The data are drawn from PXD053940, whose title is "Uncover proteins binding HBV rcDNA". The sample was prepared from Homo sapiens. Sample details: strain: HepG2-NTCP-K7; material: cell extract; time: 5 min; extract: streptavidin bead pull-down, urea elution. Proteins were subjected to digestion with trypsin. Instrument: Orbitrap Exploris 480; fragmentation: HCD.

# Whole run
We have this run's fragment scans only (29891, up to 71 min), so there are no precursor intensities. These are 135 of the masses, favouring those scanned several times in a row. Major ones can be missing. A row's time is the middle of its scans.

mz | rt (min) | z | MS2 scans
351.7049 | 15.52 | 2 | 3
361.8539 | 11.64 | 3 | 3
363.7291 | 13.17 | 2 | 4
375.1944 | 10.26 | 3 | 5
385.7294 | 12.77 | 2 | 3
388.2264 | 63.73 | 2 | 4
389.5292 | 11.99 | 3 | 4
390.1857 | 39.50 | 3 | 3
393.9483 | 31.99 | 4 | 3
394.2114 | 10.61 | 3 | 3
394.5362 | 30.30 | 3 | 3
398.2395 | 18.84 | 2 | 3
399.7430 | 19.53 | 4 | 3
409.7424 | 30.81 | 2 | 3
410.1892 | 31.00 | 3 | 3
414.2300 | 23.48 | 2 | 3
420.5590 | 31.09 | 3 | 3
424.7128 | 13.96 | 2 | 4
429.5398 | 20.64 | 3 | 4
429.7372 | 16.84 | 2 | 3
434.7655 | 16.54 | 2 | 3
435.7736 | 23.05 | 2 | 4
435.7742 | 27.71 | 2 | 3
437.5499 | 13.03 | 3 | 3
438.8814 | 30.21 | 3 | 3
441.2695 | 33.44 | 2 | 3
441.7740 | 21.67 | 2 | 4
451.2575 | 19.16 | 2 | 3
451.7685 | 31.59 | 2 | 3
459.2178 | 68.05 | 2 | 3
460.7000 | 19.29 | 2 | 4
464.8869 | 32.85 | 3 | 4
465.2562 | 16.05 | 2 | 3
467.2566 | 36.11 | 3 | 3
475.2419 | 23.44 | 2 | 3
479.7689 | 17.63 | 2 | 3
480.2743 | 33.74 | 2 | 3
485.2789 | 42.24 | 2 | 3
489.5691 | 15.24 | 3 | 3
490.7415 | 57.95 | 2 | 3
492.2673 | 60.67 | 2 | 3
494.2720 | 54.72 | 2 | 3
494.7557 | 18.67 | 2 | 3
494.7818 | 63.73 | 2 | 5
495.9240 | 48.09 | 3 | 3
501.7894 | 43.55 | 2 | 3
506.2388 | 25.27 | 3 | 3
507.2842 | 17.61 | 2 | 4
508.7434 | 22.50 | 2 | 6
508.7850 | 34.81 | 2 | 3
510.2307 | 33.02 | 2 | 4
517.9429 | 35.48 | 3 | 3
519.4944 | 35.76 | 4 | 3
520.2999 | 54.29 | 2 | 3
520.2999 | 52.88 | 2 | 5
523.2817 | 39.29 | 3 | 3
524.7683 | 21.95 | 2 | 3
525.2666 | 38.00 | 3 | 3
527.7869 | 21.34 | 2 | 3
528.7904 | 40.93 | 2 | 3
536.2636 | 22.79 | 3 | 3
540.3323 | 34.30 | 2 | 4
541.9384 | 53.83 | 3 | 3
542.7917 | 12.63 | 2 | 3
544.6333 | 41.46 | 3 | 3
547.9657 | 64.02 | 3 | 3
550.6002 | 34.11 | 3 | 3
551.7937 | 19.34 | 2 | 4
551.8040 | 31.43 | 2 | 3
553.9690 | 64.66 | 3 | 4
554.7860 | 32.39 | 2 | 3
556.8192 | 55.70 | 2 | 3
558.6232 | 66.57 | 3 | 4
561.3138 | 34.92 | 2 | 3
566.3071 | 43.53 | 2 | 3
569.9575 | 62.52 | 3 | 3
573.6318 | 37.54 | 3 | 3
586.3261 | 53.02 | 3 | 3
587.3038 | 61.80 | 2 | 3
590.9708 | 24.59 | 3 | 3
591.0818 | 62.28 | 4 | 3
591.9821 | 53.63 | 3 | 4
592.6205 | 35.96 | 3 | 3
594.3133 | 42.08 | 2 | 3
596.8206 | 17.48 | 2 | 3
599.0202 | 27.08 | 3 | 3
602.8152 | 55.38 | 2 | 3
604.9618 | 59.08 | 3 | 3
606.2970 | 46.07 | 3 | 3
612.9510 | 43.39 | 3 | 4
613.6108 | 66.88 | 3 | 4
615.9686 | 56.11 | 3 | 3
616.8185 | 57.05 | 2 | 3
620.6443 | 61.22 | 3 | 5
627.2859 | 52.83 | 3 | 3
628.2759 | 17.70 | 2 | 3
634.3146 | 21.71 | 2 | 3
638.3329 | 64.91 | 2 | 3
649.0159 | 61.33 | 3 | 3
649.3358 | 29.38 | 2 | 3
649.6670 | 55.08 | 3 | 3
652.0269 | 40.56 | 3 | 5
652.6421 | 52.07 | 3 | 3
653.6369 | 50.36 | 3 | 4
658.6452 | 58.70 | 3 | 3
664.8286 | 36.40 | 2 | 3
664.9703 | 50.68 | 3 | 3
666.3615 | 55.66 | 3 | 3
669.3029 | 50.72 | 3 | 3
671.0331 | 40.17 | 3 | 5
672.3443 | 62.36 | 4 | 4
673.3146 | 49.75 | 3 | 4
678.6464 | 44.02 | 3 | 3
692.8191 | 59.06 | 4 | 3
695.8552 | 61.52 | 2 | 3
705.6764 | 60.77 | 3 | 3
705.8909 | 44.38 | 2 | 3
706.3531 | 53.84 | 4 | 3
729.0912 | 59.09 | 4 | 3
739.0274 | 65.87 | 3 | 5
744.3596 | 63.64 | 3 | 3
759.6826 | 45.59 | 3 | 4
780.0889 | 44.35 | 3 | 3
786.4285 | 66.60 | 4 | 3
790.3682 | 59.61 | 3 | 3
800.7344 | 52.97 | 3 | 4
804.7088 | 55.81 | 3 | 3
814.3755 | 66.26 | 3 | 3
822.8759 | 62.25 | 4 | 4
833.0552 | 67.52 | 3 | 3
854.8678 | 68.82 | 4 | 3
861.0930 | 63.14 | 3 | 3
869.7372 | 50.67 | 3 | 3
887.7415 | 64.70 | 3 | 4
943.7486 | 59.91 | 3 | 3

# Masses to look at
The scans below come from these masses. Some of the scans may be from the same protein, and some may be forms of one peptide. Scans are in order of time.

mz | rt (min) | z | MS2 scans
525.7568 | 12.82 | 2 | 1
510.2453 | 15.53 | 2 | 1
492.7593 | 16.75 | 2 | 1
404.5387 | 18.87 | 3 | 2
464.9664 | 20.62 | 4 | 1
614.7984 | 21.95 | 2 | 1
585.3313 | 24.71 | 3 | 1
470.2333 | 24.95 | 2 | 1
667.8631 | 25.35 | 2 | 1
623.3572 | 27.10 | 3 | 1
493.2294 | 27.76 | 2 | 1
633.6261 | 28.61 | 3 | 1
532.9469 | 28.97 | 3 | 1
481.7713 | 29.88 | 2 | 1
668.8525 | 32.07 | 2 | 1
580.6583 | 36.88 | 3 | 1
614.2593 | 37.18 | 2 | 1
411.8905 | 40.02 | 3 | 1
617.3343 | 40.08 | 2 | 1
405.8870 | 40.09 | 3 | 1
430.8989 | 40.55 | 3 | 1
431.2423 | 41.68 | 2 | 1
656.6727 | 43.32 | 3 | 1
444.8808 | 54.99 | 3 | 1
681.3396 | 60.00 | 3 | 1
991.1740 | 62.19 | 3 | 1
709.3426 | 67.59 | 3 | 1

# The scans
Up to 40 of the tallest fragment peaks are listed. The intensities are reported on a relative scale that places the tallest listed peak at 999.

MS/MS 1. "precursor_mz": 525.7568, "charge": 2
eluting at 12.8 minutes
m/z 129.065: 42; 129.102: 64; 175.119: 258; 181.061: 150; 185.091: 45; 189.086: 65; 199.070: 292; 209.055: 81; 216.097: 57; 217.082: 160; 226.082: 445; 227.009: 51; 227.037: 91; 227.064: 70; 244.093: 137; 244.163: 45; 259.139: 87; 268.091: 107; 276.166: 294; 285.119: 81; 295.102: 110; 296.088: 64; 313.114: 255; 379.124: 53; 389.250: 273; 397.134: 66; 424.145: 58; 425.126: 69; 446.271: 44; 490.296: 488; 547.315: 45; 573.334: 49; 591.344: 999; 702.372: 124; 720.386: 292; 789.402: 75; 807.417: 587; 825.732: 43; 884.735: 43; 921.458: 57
Peak labels: y1 +R = 175.119 | y2 +T = 276.166 | y3 +L = 389.250 | y4 +T = 490.296 | y5 +T = 591.344 | y6 +E = 720.386 | y7 +S = 807.417 | y8 +N = 921.458 | b2 +EN = 244.093 | y2-17 = 259.139 | y5-18 = 573.334 | y6-18 = 702.372 | y7-18 = 789.402 | b2-18 = 226.082 | b2-17 = 227.064 | b3-18 = 313.114 | a2 = 216.097 | int. SE-28 = 189.086 | int. SE-18 = 199.070 | int. SE = 217.082
First choice: ENSETTLTR
Estimated probability: 99%
From: Ladinin-1 (LAD1, O00515)

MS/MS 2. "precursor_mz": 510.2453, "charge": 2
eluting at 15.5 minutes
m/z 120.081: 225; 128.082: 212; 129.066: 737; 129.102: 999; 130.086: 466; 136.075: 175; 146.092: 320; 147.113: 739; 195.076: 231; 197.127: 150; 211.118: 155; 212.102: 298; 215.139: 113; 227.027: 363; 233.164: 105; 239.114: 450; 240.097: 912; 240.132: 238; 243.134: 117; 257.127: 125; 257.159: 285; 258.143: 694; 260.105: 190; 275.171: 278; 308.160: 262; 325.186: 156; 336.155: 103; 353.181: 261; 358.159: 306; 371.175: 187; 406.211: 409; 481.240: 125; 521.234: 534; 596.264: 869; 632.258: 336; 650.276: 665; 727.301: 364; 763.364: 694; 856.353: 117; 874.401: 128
Peak labels: y1 +K = 147.113 | y2 +Q = 275.171 | y3 +M = 406.211 | y4 +D = 521.234 | y5 +E = 650.276 | y6 +L = 763.364 | b2 +QQ = 257.127 | y1-18 = 129.102 | y1-17 = 130.086 | y2-18 = 257.159 | y2-17 = 258.143 | y7-17 = 874.401 | b2-18 = 239.114 | b2-17 = 240.097 | b3-17 = 353.181 | b4-18 = 481.240 | b5-18 = 596.264 | b6-18 = 727.301 | b7-17 = 856.353 | int. LE-28 = 215.139 | int. LE = 243.134 | int. MQ = 260.105 | int. LED = 358.159
First choice: QQLEDMQK
Estimated probability: 99%
From: Prospero homeobox protein 1 (PROX1, Q92786)

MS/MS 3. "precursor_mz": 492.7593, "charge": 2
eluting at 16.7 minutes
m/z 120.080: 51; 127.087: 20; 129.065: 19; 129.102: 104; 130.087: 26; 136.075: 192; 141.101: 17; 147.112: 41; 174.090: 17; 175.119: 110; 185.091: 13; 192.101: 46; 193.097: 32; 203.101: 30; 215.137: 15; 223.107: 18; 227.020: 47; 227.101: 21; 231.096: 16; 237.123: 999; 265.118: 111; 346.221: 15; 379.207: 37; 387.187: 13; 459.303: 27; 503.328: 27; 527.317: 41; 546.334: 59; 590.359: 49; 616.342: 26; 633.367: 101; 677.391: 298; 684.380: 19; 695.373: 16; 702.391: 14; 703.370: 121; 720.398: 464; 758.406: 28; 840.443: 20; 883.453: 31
Peak labels: y1 +R = 175.119 | y2 +K[Carbamyl] = 346.221 | y3 +L = 459.303 | y4 +S = 546.334 | y5 +S = 633.367 | y6 +S = 720.398 | y7 +Y = 883.453 | b2 +TY = 265.118 | y5-17 = 616.342 | y6-18 = 702.391 | y6-17 = 703.370 | a2 = 237.123 | imm. Y = 136.075
First choice: TYSSSLK[Carbamyl]R
Estimated probability: 90%
From: Ladinin-1 (LAD1, O00515)

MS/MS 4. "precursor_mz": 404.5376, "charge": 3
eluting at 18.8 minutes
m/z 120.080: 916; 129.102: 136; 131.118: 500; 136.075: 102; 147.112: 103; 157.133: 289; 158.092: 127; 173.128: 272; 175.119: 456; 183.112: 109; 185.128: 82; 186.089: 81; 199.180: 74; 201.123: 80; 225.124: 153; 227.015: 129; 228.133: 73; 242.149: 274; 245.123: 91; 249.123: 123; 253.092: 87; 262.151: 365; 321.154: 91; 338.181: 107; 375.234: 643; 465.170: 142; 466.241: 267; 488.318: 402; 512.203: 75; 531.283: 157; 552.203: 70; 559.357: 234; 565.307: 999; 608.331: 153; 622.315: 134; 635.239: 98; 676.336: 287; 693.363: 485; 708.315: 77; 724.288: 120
Peak labels: y1 +R = 175.119 | y2 +S = 262.151 | y3 +L = 375.234 | y4 +L = 488.318 | y5 +A = 559.357 | b4 = 465.170 | b5 +S = 552.203 | b7 +TA = 724.288 | y1-17 = 158.092 | y2-17 = 245.123 | b6-18 = 635.239
First choice: PDHDSTALLSR
Estimated probability: 99%
From: Prospero homeobox protein 1 (PROX1, Q92786)

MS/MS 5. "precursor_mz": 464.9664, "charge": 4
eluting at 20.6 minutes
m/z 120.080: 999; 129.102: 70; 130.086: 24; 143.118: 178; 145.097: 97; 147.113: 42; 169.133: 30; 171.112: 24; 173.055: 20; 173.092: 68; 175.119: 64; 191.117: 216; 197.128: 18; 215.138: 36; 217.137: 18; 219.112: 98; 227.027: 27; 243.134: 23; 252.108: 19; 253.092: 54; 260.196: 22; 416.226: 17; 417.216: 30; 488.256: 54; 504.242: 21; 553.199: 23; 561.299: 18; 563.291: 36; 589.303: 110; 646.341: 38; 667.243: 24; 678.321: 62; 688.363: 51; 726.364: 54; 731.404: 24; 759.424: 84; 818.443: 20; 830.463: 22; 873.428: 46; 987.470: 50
Peak labels: y1 +R = 175.119 | y3 +NQ = 417.216 | y4 +A = 488.256 | y5 +T = 589.303 | y6 +H = 726.364 | y7 +F = 873.428 | y8 +N = 987.470 | b2 +FA = 219.112 | a2 = 191.117 | int. AV-28 = 143.118 | int. TA-28 = 145.097 | int. AV = 171.112 | int. N[Deamidated]G = 173.055 | int. TA = 173.092 | int. NH = 252.108 | imm. F = 120.080
First choice: FAVN[Deamidated]GENHNFHTANQR
Estimated probability: 75%
Close rivals: FAVNGEN[Deamidated]HNFHTANQR - 10%
From: Prospero homeobox protein 1 (PROX1, Q92786)

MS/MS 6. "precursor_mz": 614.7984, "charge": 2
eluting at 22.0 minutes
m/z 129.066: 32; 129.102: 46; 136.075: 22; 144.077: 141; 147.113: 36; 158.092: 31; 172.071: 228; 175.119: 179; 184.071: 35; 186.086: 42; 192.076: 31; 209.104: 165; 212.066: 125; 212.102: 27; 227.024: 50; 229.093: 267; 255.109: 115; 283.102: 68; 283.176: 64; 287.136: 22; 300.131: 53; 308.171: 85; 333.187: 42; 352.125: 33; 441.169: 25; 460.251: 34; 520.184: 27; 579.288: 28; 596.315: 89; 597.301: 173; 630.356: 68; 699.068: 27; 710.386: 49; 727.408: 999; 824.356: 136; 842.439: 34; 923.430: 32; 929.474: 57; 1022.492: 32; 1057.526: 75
Peak labels: y1 +R = 175.119 | y3 +AS = 333.187 | y6 +PTV = 630.356 | y7 +P = 727.408 | y8 +D = 842.439 | y9 +S = 929.474 | y11 +GA = 1057.526 | b1 +[Carbamyl]-Q = 172.071 | b2 +G = 229.093 | b3 +A = 300.131 | y1-17 = 158.092 | y7-17 = 710.386 | b2-17 = 212.066 | b3-17 = 283.102 | a1 = 144.077 | int. GA = 129.066
First choice: [Carbamyl]-QGASDPPTVASR
Estimated probability: 85%
From: Ladinin-1 (LAD1, O00515)

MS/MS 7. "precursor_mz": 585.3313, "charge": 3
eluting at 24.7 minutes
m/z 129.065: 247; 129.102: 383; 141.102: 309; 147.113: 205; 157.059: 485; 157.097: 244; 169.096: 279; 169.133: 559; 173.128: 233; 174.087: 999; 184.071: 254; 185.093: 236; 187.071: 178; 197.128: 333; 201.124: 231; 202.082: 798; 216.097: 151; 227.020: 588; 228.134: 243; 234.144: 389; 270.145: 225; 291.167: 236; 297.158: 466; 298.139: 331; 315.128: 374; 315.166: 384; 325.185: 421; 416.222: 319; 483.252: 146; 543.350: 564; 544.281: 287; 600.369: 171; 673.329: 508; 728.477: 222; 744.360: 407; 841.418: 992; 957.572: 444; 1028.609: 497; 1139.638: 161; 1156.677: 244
Peak labels: y1 +K = 147.113 | y2 +S = 234.144 | y5 +PLV = 543.350 | y8 +TQK[Carbamidomethyl] = 957.572 | y9 +A = 1028.609 | y10 +Q = 1156.677 | b2 +NS = 202.082 | b3 +L = 315.166 | y1-18 = 129.102 | y10-17 = 1139.638 | b2-18 = 184.071 | b3-18 = 297.158 | b3-17 = 298.139 | a2 = 174.087 | int. SP-28 = 157.097 | int. PV-28 = 169.133 | int. SL-28 = 173.128 | int. SP = 185.093 | int. PV = 197.128 | int. SL = 201.124 | int. VQ = 228.134 | int. PVQ = 325.185
First choice: NSLSPVQATQK[Carbamidomethyl]PLVSK
Estimated probability: 70%
From: Ladinin-1 (LAD1, O00515), if the peptide is right

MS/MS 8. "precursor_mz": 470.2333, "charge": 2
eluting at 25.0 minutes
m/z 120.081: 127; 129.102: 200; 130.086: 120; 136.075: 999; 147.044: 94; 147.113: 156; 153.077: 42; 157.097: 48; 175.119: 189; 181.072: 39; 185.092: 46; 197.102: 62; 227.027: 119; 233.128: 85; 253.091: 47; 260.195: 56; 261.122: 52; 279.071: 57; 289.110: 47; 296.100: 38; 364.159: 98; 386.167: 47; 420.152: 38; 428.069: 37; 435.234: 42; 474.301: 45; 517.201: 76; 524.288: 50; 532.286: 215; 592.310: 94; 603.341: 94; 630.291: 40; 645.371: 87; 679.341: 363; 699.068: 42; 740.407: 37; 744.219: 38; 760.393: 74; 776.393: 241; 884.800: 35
Peak labels: y1 +K = 147.113 | y2 +L = 260.195 | y5 +SNM = 592.310 | y6 +S = 679.341 | y7 +P = 776.393 | b2 +YP = 261.122 | y1-18 = 129.102 | y1-17 = 130.086 | a2 = 233.128 | int. PS-28 = 157.097 | int. PS = 185.092 | int. SSN = 289.110 | int. PSSN = 386.167 | int. SSNM = 420.152 | int. PSSNML = 630.291 | imm. Y = 136.075
First choice: YPSSNMLK
Estimated probability: 99%
From: Prospero homeobox protein 1 (PROX1, Q92786)

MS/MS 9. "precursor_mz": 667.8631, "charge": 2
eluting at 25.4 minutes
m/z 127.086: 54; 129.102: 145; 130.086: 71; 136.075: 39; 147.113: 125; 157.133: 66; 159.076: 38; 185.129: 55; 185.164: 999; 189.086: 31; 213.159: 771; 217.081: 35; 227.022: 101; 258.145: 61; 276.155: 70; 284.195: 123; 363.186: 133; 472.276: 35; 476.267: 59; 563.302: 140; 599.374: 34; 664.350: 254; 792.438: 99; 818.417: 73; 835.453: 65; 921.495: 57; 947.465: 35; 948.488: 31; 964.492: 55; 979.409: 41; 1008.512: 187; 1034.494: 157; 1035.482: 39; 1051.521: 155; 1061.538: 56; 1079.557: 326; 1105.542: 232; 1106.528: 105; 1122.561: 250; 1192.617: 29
Peak labels: y1 +K = 147.113 | y2 +E = 276.155 | y3 +S = 363.186 | y4 +L = 476.267 | y5 +S = 563.302 | y6 +T = 664.350 | y7 +K[Carbamyl] = 835.453 | y8 +E = 964.492 | y9 +S = 1051.521 | y10 +A = 1122.561 | b2 +VL = 213.159 | b3 +A = 284.195 | y1-18 = 129.102 | y1-17 = 130.086 | y2-18 = 258.145 | y7-17 = 818.417 | y8-17 = 947.465 | y9-17 = 1034.494 | y10-17 = 1105.542 | a2 = 185.164 | int. LA-28 = 157.133 | int. AS = 159.076 | int. LA = 185.129 | int. TS = 189.086 | int. SE = 217.081
First choice: VLASEK[Carbamyl]TSLSEK
Estimated probability: 90%
From: Ladinin-1 (LAD1, O00515)

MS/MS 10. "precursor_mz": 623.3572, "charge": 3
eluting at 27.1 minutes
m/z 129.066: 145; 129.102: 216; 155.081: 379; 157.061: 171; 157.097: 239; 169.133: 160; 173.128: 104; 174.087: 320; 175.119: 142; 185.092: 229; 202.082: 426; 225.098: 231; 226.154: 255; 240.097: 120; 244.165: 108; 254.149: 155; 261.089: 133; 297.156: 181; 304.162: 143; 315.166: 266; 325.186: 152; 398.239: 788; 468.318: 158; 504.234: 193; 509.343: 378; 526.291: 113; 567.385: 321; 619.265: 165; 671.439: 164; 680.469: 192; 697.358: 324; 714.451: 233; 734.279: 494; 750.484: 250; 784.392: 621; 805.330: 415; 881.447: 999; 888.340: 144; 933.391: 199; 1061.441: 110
Peak labels: y6 = 714.451 | b2 +NS = 202.082 | b3 +L = 315.166 | y1-18 = 129.102 | b3-18 = 297.156 | b9-17 = 881.447 | a2 = 174.087 | int. PVQ = 325.186
First choice: NSLSPVQATQKPLVSK[Carbamyl]K
Estimated probability: 25%
Close rivals: NSLSPVQATQK[Carbamyl]PLVSKK - 10%
Too few site-determining ions to place the modification firmly.
From: Ladinin-1 (LAD1, O00515), if the peptide is right

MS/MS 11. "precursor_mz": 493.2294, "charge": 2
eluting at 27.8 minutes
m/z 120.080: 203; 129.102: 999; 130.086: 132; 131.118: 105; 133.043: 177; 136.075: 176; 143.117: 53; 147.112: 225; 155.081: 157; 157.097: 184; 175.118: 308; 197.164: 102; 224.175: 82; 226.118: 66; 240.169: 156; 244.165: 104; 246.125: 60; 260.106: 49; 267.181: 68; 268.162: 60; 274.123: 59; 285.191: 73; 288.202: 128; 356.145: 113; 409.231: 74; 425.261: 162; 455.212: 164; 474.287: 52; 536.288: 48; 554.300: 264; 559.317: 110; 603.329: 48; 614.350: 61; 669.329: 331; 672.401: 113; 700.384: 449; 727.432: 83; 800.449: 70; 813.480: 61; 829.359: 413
Peak labels: y1 +R = 175.118 | y2 +L = 288.202 | y3 +H = 425.261 | y4 +E = 554.300 | y5 +D = 669.329 | y6 +C[Carbamidomethyl] = 829.359 | b1 +[Carbamyl]-L = 157.097 | y4-18 = 536.288 | a1 = 129.102 | imm. C(cam) = 133.043
First choice: [Carbamyl]-LC[Carbamidomethyl]DEHLR
Estimated probability: 90%
From: Prospero homeobox protein 1 (PROX1, Q92786)

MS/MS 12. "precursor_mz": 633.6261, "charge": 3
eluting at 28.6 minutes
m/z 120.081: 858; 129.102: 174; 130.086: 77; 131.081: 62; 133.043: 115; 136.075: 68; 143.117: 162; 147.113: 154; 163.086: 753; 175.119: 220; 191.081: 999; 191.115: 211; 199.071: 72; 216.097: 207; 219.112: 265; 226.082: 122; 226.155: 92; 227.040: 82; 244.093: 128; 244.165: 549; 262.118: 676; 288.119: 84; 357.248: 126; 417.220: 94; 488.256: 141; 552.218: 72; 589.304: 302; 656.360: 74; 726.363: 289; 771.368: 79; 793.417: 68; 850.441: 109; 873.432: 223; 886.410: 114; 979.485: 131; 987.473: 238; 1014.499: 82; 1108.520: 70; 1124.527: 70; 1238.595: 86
Peak labels: y1 +R = 175.119 | y3 +NQ = 417.220 | y4 +A = 488.256 | y5 +T = 589.304 | y6 +H = 726.363 | y7 +F = 873.432 | y8 +N = 987.473 | y9 +H = 1124.527 | b1 +[Carbamyl]-F = 191.081 | b2 +A = 262.118 | a1 = 163.086 | int. EN-28 = 216.097 | int. EN-18 = 226.082 | int. EN = 244.093 | imm. F = 120.081
First choice: [Carbamyl]-FAVNGENHNFHTANQR
Estimated probability: 90%
From: Prospero homeobox protein 1 (PROX1, Q92786)

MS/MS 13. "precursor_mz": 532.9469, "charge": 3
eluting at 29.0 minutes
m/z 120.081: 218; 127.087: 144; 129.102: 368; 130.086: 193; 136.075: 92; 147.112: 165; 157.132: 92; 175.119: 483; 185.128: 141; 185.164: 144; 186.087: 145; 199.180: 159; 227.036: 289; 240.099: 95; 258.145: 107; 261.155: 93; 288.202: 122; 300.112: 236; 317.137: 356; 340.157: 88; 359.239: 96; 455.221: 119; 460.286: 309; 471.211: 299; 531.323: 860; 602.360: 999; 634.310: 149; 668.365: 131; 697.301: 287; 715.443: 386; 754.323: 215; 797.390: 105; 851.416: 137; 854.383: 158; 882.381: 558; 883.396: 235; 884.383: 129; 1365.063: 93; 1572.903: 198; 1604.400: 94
Peak labels: y1 +R = 175.119 | y2 +L = 288.202 | y3 +A = 359.239 | y4 +T = 460.286 | y5 +A = 531.323 | y6 +A = 602.360 | y7 +L = 715.443 | b2 +C[Carbamidomethyl]R = 317.137 | b4 +PG = 471.211 | b6 +PE = 697.301 | b7 +G = 754.323 | b8 +Q = 882.381 | b2-17 = 300.112 | int. LA-28 = 157.132 | int. LA = 185.128 | int. GQ = 186.087
First choice: C[Carbamidomethyl]RPGPEGQLAATALR
Estimated probability: 99%
From: Rho guanine nucleotide exchange factor 1 (ARHGEF1, Q92888)

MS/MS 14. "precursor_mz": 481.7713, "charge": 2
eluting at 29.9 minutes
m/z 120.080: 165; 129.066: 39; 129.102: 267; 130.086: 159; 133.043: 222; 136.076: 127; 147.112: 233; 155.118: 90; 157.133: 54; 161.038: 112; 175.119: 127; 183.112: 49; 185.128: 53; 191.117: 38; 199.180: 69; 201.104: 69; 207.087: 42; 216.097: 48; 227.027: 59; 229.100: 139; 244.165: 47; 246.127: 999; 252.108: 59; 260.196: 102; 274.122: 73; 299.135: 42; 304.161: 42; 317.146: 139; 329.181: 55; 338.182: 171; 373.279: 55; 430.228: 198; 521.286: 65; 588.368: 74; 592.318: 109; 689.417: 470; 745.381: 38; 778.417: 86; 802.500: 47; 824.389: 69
Peak labels: y1 +K = 147.112 | y2 +I = 260.196 | y3 +L = 373.279 | y5 +SQ = 588.368 | y6 +T = 689.417 | y7 +I = 802.500 | b2 +C[Carbamidomethyl]I = 274.122 | y1-18 = 129.102 | y1-17 = 130.086 | a1 = 133.043 | a2 = 246.127 | int. SQ = 216.097 | int. TSQ-18 = 299.135 | int. TSQ = 317.146 | int. SQL = 329.181 | int. ITSQ = 430.228
First choice: C[Carbamidomethyl]ITSQLIK
Estimated probability: 99%
From: Prospero homeobox protein 1 (PROX1, Q92786)

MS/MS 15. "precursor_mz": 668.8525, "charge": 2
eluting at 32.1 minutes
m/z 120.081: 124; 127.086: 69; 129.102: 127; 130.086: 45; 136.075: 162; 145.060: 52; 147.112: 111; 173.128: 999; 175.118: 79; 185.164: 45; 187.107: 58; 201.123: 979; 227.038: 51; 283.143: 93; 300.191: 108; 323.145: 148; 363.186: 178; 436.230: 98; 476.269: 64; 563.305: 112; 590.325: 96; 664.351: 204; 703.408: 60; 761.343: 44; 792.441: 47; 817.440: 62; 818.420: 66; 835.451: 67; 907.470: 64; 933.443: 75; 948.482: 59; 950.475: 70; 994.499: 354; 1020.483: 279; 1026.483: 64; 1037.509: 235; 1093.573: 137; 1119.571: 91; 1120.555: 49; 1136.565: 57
Peak labels: y1 +K = 147.112 | y3 +SE = 363.186 | y4 +I = 476.269 | y5 +S = 563.305 | y6 +T = 664.351 | y7 +K[Carbamyl] = 835.451 | y8 +D = 950.475 | y9 +S = 1037.509 | y10 +V = 1136.565 | b2 +SL = 201.123 | b3 +V = 300.191 | y1-18 = 129.102 | y1-17 = 130.086 | y7-18 = 817.440 | y7-17 = 818.420 | y8-17 = 933.443 | y9-17 = 1020.483 | a2 = 173.128 | int. VS = 187.107
First choice: SLVSDK[Carbamyl]TSISEK
Estimated probability: 90%
From: Ladinin-1 (LAD1, O00515)

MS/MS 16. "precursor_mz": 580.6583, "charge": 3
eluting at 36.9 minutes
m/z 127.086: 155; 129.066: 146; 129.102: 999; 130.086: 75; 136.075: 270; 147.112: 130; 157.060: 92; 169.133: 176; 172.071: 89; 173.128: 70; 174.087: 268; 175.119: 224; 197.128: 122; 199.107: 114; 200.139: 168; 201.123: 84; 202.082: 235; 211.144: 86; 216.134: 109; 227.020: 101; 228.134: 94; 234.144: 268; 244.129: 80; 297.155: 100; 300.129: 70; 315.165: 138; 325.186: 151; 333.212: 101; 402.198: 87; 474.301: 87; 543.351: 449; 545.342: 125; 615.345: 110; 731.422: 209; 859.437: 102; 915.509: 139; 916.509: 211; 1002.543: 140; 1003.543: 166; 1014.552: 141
Peak labels: y1 +K = 147.112 | y2 +S = 234.144 | y3 +V = 333.212 | y5 +PL = 543.351 | b2 +NS = 202.082 | b3 +L = 315.165 | b4 +S = 402.198 | y1-18 = 129.102 | y1-17 = 130.086 | y2-18 = 216.134 | b3-18 = 297.155 | a2 = 174.087 | int. PVQ = 325.186
First choice: NSLSPVQATQK[Carbamyl]PLVSK
Estimated probability: 40%
From: Ladinin-1 (LAD1, O00515), if the peptide is right

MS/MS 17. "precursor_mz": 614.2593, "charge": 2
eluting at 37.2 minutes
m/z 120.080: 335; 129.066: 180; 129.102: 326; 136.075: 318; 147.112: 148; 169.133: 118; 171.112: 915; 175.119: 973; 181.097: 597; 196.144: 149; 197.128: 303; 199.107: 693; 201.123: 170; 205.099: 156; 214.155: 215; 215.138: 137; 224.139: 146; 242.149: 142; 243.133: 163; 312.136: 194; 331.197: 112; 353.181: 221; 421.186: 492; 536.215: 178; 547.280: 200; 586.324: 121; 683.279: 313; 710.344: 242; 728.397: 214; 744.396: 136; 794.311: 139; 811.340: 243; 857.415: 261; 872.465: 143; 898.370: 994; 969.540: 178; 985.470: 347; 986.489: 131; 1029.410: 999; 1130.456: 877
Peak labels: y1 +R = 175.119 | y3 +MD = 421.186 | y4 +D = 536.215 | y5 +F = 683.279 | y6 +Q = 811.340 | y7 +S = 898.370 | y8 +M = 1029.410 | y9 +T = 1130.456 | b2 +PT = 199.107 | y6-17 = 794.311 | b2-18 = 181.097 | b3-18 = 312.136 | a2 = 171.112 | imm. F = 120.080
First choice: PTMSQFDMDR
Estimated probability: 99%
From: Prospero homeobox protein 1 (PROX1, Q92786)

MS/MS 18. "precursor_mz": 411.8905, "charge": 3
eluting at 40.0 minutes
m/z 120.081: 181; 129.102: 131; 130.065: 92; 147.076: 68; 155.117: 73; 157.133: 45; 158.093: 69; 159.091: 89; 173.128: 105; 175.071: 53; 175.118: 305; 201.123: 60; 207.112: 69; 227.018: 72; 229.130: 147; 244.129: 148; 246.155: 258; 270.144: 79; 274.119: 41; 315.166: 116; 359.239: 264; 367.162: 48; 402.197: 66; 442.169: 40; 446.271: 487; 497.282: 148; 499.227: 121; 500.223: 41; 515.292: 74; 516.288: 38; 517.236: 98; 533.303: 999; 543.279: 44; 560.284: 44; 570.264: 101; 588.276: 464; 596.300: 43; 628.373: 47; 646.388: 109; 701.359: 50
Peak labels: y1 +R = 175.118 | y2 +A = 246.155 | y3 +L = 359.239 | y4 +S = 446.271 | y5 +S = 533.303 | y6 +L = 646.388 | b2 +KD = 244.129 | b4 +WS = 517.236 | b5 +A = 588.276 | b6 +L = 701.359 | y1-17 = 158.093 | y2-17 = 229.130 | y5-18 = 515.292 | y6-18 = 628.373 | b4-18 = 499.227 | b5-18 = 570.264 | a5 = 560.284 | int. SS-28 = 147.076 | int. LS-28 = 173.128 | int. SS = 175.071 | int. LS = 201.123 | int. WS = 274.119 | imm. W = 159.091
First choice: KDWSALSSLAR
Estimated probability: 99%
From: Ladinin-1 (LAD1, O00515)

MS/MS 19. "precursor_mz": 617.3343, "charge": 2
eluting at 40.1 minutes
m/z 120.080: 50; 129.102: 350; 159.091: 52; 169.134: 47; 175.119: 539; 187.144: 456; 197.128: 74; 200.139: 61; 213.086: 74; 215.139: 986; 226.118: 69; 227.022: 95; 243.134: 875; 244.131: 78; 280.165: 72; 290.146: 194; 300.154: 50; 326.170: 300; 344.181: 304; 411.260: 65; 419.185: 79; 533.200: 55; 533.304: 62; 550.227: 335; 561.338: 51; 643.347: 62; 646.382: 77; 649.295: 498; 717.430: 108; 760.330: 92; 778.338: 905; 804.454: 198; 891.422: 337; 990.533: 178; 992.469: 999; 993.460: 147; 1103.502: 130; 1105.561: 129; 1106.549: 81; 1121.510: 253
Same neutral mass as scan 18, at another charge and at about the same time. The peaks in common include that scan's b2, y1, y5 and y6.
Peak labels: y1 +R = 175.119 | y5 = 533.304 | y6 +L = 646.382 | y7 +A = 717.430 | y8 +S = 804.454 | y9 +W = 990.533 | y10 +D = 1105.561 | b2 +KD = 244.131 | b2-18 = 226.118 | imm. W = 159.091
First choice: KDWSALSSLAR
Estimated probability: 99%
From: Ladinin-1 (LAD1, O00515)

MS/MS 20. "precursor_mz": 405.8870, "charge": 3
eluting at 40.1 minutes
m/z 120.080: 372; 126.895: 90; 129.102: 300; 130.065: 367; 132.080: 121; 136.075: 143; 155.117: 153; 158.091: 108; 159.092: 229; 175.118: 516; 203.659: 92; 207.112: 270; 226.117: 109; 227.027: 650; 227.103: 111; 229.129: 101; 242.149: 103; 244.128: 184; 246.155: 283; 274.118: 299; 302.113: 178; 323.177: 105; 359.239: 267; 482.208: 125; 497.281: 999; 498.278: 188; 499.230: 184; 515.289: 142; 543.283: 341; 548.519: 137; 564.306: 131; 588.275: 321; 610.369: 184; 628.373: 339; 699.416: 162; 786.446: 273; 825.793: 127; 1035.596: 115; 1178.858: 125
Peak labels: y1 +R = 175.118 | y2 +A = 246.155 | y3 +L = 359.239 | y5 +S[Dehydrated]S = 515.289 | y6 +L = 628.373 | y7 +A = 699.416 | y8 +S = 786.446 | b2 +KD = 244.128 | b5 +WSA = 588.275 | y1-17 = 158.091 | y2-17 = 229.129 | y5-18 = 497.281 | y6-18 = 610.369 | b2-18 = 226.117 | b2-17 = 227.103 | b4-18 = 499.230 | int. WS = 274.118 | int. DW = 302.113 | imm. W = 159.092
First choice: KDWSALS[Dehydrated]SLAR
Estimated probability: 45%
Close rivals: KDWSALSS[Dehydrated]LAR - 45%
Too few site-determining ions to place the modification firmly.
From: Ladinin-1 (LAD1, O00515)

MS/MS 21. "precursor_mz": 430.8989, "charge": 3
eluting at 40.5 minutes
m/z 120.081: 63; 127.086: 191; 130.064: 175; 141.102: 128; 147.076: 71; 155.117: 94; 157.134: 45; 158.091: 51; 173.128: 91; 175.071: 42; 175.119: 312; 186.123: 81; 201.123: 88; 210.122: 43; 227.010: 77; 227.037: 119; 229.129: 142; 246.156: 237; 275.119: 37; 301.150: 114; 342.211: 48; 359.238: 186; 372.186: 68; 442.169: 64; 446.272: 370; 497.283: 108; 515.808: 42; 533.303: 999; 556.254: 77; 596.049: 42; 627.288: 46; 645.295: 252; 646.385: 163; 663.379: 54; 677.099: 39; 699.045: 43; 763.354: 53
Compared with scan 19, the neutral mass is about 57.02 Da heavier. Recurring here: scan 19's y1, y5 and y6. Moved by the same mass: scan 19's b2 to 301.150.
Peak labels: y1 +R = 175.119 | y2 +A = 246.156 | y3 +L = 359.238 | y4 +S = 446.272 | y5 +S = 533.303 | y6 +L = 646.385 | b1 +[Carbamidomethyl]-K = 186.123 | b2 +D = 301.150 | b5 +WSA = 645.295 | y1-17 = 158.091 | y2-17 = 229.129 | y3-17 = 342.211 | b4-18 = 556.254 | b5-18 = 627.288 | int. SS-28 = 147.076 | int. LS-28 = 173.128 | int. SS = 175.071 | int. LS = 201.123
First choice: [Carbamidomethyl]-KDWSALSSLAR
Estimated probability: 85%
From: Ladinin-1 (LAD1, O00515)

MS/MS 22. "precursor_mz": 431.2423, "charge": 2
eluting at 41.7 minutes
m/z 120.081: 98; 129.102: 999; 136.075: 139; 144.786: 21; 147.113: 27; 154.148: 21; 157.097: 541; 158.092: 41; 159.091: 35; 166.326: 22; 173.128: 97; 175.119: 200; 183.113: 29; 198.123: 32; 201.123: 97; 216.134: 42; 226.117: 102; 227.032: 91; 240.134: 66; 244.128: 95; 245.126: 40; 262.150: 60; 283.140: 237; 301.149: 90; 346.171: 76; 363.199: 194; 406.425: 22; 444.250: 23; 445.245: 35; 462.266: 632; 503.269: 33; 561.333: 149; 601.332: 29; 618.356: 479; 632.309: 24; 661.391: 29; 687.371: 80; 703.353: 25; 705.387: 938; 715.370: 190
Peak labels: y1 +R = 175.119 | y2 +S = 262.150 | y3 +T = 363.199 | y4 +V = 462.266 | y5 +V = 561.333 | y6 +G = 618.356 | y7 +S = 705.387 | b1 +[Carbamyl]-L = 157.097 | b2 +S = 244.128 | b3 +G = 301.149 | b7 = 687.371 | y1-17 = 158.092 | y2-17 = 245.126 | y3-17 = 346.171 | y4-18 = 444.250 | y6-17 = 601.332 | b2-18 = 226.117 | b3-18 = 283.140 | a1 = 129.102 | a2 = 216.134 | int. VT-28 = 173.128 | int. VT-18 = 183.113 | int. VT = 201.123
First choice: [Carbamyl]-LSGVVTSR
Estimated probability: 90%
From: Ladinin-1 (LAD1, O00515)

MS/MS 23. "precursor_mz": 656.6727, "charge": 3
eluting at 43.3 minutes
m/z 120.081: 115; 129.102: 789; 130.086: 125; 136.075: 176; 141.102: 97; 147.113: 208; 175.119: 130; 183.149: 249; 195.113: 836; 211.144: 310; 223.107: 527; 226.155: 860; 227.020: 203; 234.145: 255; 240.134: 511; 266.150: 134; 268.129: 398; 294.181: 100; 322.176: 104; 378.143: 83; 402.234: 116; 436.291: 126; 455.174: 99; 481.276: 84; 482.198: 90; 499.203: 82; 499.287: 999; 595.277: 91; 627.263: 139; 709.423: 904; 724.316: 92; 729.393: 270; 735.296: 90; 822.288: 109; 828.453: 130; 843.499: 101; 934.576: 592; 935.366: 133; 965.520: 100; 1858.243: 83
Peak labels: y1 +K = 147.113 | y2 +S = 234.145 | y4 +PA = 402.234 | y5 +P = 499.287 | y7 +PL = 709.423 | y9 +PK = 934.576 | b2 +LP = 211.144 | b3 +S[Phospho] = 378.143 | b6 +VEE = 735.296 | y1-18 = 129.102 | y1-17 = 130.086 | y5-18 = 481.276 | a2 = 183.149 | int. PPA = 266.150 | int. PKPL = 436.291
First choice: LPS[Phospho]VEEAEVPKPLPPASK
Estimated probability: 98%
From: Ladinin-1 (LAD1, O00515)

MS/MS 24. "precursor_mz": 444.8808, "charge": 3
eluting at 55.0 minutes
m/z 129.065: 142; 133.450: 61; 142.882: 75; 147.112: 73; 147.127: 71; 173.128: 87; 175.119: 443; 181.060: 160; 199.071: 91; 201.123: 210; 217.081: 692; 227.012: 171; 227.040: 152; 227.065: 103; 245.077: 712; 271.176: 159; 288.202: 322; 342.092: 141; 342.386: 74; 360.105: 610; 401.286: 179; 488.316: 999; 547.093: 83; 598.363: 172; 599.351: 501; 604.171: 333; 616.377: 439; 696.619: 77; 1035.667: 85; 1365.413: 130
Peak labels: y1 +R = 175.119 | y2 +L = 288.202 | y3 +I = 401.286 | y4 +S = 488.316 | y5 +Q = 616.377 | b2 +DE = 245.077 | b3 +D = 360.105 | b5 +ED = 604.171 | y2-17 = 271.176 | y5-18 = 598.363 | y5-17 = 599.351 | b2-18 = 227.065 | b3-18 = 342.092 | a2 = 217.081 | int. SI-28 = 173.128 | int. SI = 201.123
First choice: DEDEDIQSILR
Estimated probability: 99%
From: Ladinin-1 (LAD1, O00515)

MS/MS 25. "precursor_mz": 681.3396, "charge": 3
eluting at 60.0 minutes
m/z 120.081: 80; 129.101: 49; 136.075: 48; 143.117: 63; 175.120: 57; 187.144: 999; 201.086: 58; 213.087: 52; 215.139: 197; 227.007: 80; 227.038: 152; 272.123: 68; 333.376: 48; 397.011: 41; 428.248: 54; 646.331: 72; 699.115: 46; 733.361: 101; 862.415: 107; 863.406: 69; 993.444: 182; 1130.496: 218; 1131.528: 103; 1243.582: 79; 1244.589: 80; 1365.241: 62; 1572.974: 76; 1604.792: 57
Peak labels: y1 +R = 175.120 | y5 = 646.331 | y6 +S = 733.361 | y7 +E = 862.415 | y8 +M = 993.444 | y9 +H = 1130.496 | y10 +L = 1243.582 | b2 +TI = 215.139 | a2 = 187.144 | int. EA = 201.086 | int. EAA = 272.123 | y10 isotope = 1244.589
First choice: TIEAAEALLHMESPTC[Carbamidomethyl]LR
Estimated probability: 90%
From: ETS-related transcription factor Elf-2 (ELF2, Q15723)

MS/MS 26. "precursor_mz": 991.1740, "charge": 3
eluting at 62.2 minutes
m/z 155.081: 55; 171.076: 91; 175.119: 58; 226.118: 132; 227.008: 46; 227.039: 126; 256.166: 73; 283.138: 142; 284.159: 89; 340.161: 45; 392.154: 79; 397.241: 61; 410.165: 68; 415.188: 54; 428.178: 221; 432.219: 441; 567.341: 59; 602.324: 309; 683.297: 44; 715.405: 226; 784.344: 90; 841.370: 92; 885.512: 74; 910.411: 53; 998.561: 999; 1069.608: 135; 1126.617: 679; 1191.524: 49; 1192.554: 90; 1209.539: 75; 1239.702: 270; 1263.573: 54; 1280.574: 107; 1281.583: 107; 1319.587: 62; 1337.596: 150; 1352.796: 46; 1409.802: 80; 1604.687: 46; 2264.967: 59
Peak labels: none
First choice: not identified

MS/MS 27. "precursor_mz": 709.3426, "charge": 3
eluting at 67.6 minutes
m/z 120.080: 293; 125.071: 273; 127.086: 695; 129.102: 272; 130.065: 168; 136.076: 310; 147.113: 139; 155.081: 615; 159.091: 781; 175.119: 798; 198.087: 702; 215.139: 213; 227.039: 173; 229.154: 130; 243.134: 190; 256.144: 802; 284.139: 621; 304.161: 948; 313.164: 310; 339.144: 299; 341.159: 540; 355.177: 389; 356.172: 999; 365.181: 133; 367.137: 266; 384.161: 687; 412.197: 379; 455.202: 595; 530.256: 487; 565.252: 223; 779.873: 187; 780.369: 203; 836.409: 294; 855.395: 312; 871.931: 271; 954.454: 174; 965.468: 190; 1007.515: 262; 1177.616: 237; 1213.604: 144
Peak labels: y1 +R = 175.119 | y2 +E = 304.161 | y4 +PE = 530.256 | y13^2 = 779.873 | y14^2 +L = 836.409 | y15^2 +A = 871.931 | b2 +[Carbamyl]-GP = 198.087 | b3 +W = 384.161 | b4 +A = 455.202 | y7-17 = 855.395 | y8-17 = 954.454 | a3 = 356.172 | int. LE-28 = 215.139 | int. LE = 243.134 | int. PW-28 = 256.144 | int. PW = 284.139 | int. PWA = 355.177 | imm. W = 159.091 | y13^2 isotope = 780.369
First choice: [Carbamyl]-GPWALEEESLVGREPEER
Estimated probability: 40%
From: Ladinin-1 (LAD1, O00515), if the peptide is right

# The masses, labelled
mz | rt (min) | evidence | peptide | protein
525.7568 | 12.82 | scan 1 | ENSETTLTR | LAD1
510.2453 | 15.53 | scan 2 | QQLEDMQK | PROX1
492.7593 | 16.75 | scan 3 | TYSSSLK[Carbamyl]R | LAD1
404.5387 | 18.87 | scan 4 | PDHDSTALLSR | PROX1
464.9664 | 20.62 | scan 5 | FAVN[Deamidated]GENHNFHTANQR (uncertain) | PROX1
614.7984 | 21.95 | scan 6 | [Carbamyl]-QGASDPPTVASR | LAD1
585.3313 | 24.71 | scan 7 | NSLSPVQATQK[Carbamidomethyl]PLVSK (uncertain) | LAD1, if the peptide is right
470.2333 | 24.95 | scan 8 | YPSSNMLK | PROX1
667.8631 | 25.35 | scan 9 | VLASEK[Carbamyl]TSLSEK | LAD1
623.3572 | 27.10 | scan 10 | NSLSPVQATQKPLVSK[Carbamyl]K (only a guess) | LAD1, if the peptide is right
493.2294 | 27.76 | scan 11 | [Carbamyl]-LC[Carbamidomethyl]DEHLR | PROX1
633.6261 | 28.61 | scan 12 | [Carbamyl]-FAVNGENHNFHTANQR | PROX1
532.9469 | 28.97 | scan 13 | C[Carbamidomethyl]RPGPEGQLAATALR | ARHGEF1
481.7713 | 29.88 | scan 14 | C[Carbamidomethyl]ITSQLIK | PROX1
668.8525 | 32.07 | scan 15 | SLVSDK[Carbamyl]TSISEK | LAD1
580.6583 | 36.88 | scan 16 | NSLSPVQATQK[Carbamyl]PLVSK (only a guess) | LAD1, if the peptide is right
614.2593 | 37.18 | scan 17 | PTMSQFDMDR | PROX1
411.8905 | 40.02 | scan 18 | KDWSALSSLAR | LAD1
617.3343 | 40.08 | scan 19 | KDWSALSSLAR | LAD1
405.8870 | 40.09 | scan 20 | KDWSALS[Dehydrated]SLAR (site uncertain) | LAD1
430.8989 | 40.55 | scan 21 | [Carbamidomethyl]-KDWSALSSLAR | LAD1
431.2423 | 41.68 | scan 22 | [Carbamyl]-LSGVVTSR | LAD1
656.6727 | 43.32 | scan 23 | LPS[Phospho]VEEAEVPKPLPPASK | LAD1
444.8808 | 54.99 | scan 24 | DEDEDIQSILR | LAD1
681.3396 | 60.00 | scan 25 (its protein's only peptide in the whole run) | TIEAAEALLHMESPTC[Carbamidomethyl]LR | ELF2 (rests on one peptide)
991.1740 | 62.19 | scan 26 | unassigned | -
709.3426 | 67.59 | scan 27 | [Carbamyl]-GPWALEEESLVGREPEER (only a guess) | LAD1, if the peptide is right

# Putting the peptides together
- Scans 1, 3, 6, 9, 15, 18, 19, 20, 21, 22, 23 and 24: 9 peptides of Ladinin-1 (LAD1, O00515). These scans cover residues 6-16, 62-90, 194-217, 324-335, 361-368, 383-391 and 467-474 of its 517 residues. Scans 7, 10, 16 and 27 may belong here too.
- Scans 2, 4, 5, 8, 11, 12, 14 and 17: 7 peptides of Prospero homeobox protein 1 (PROX1, Q92786). These scans cover residues 2-12, 147-163, 241-248, 393-408, 597-604 and 615-622 of its 737 residues.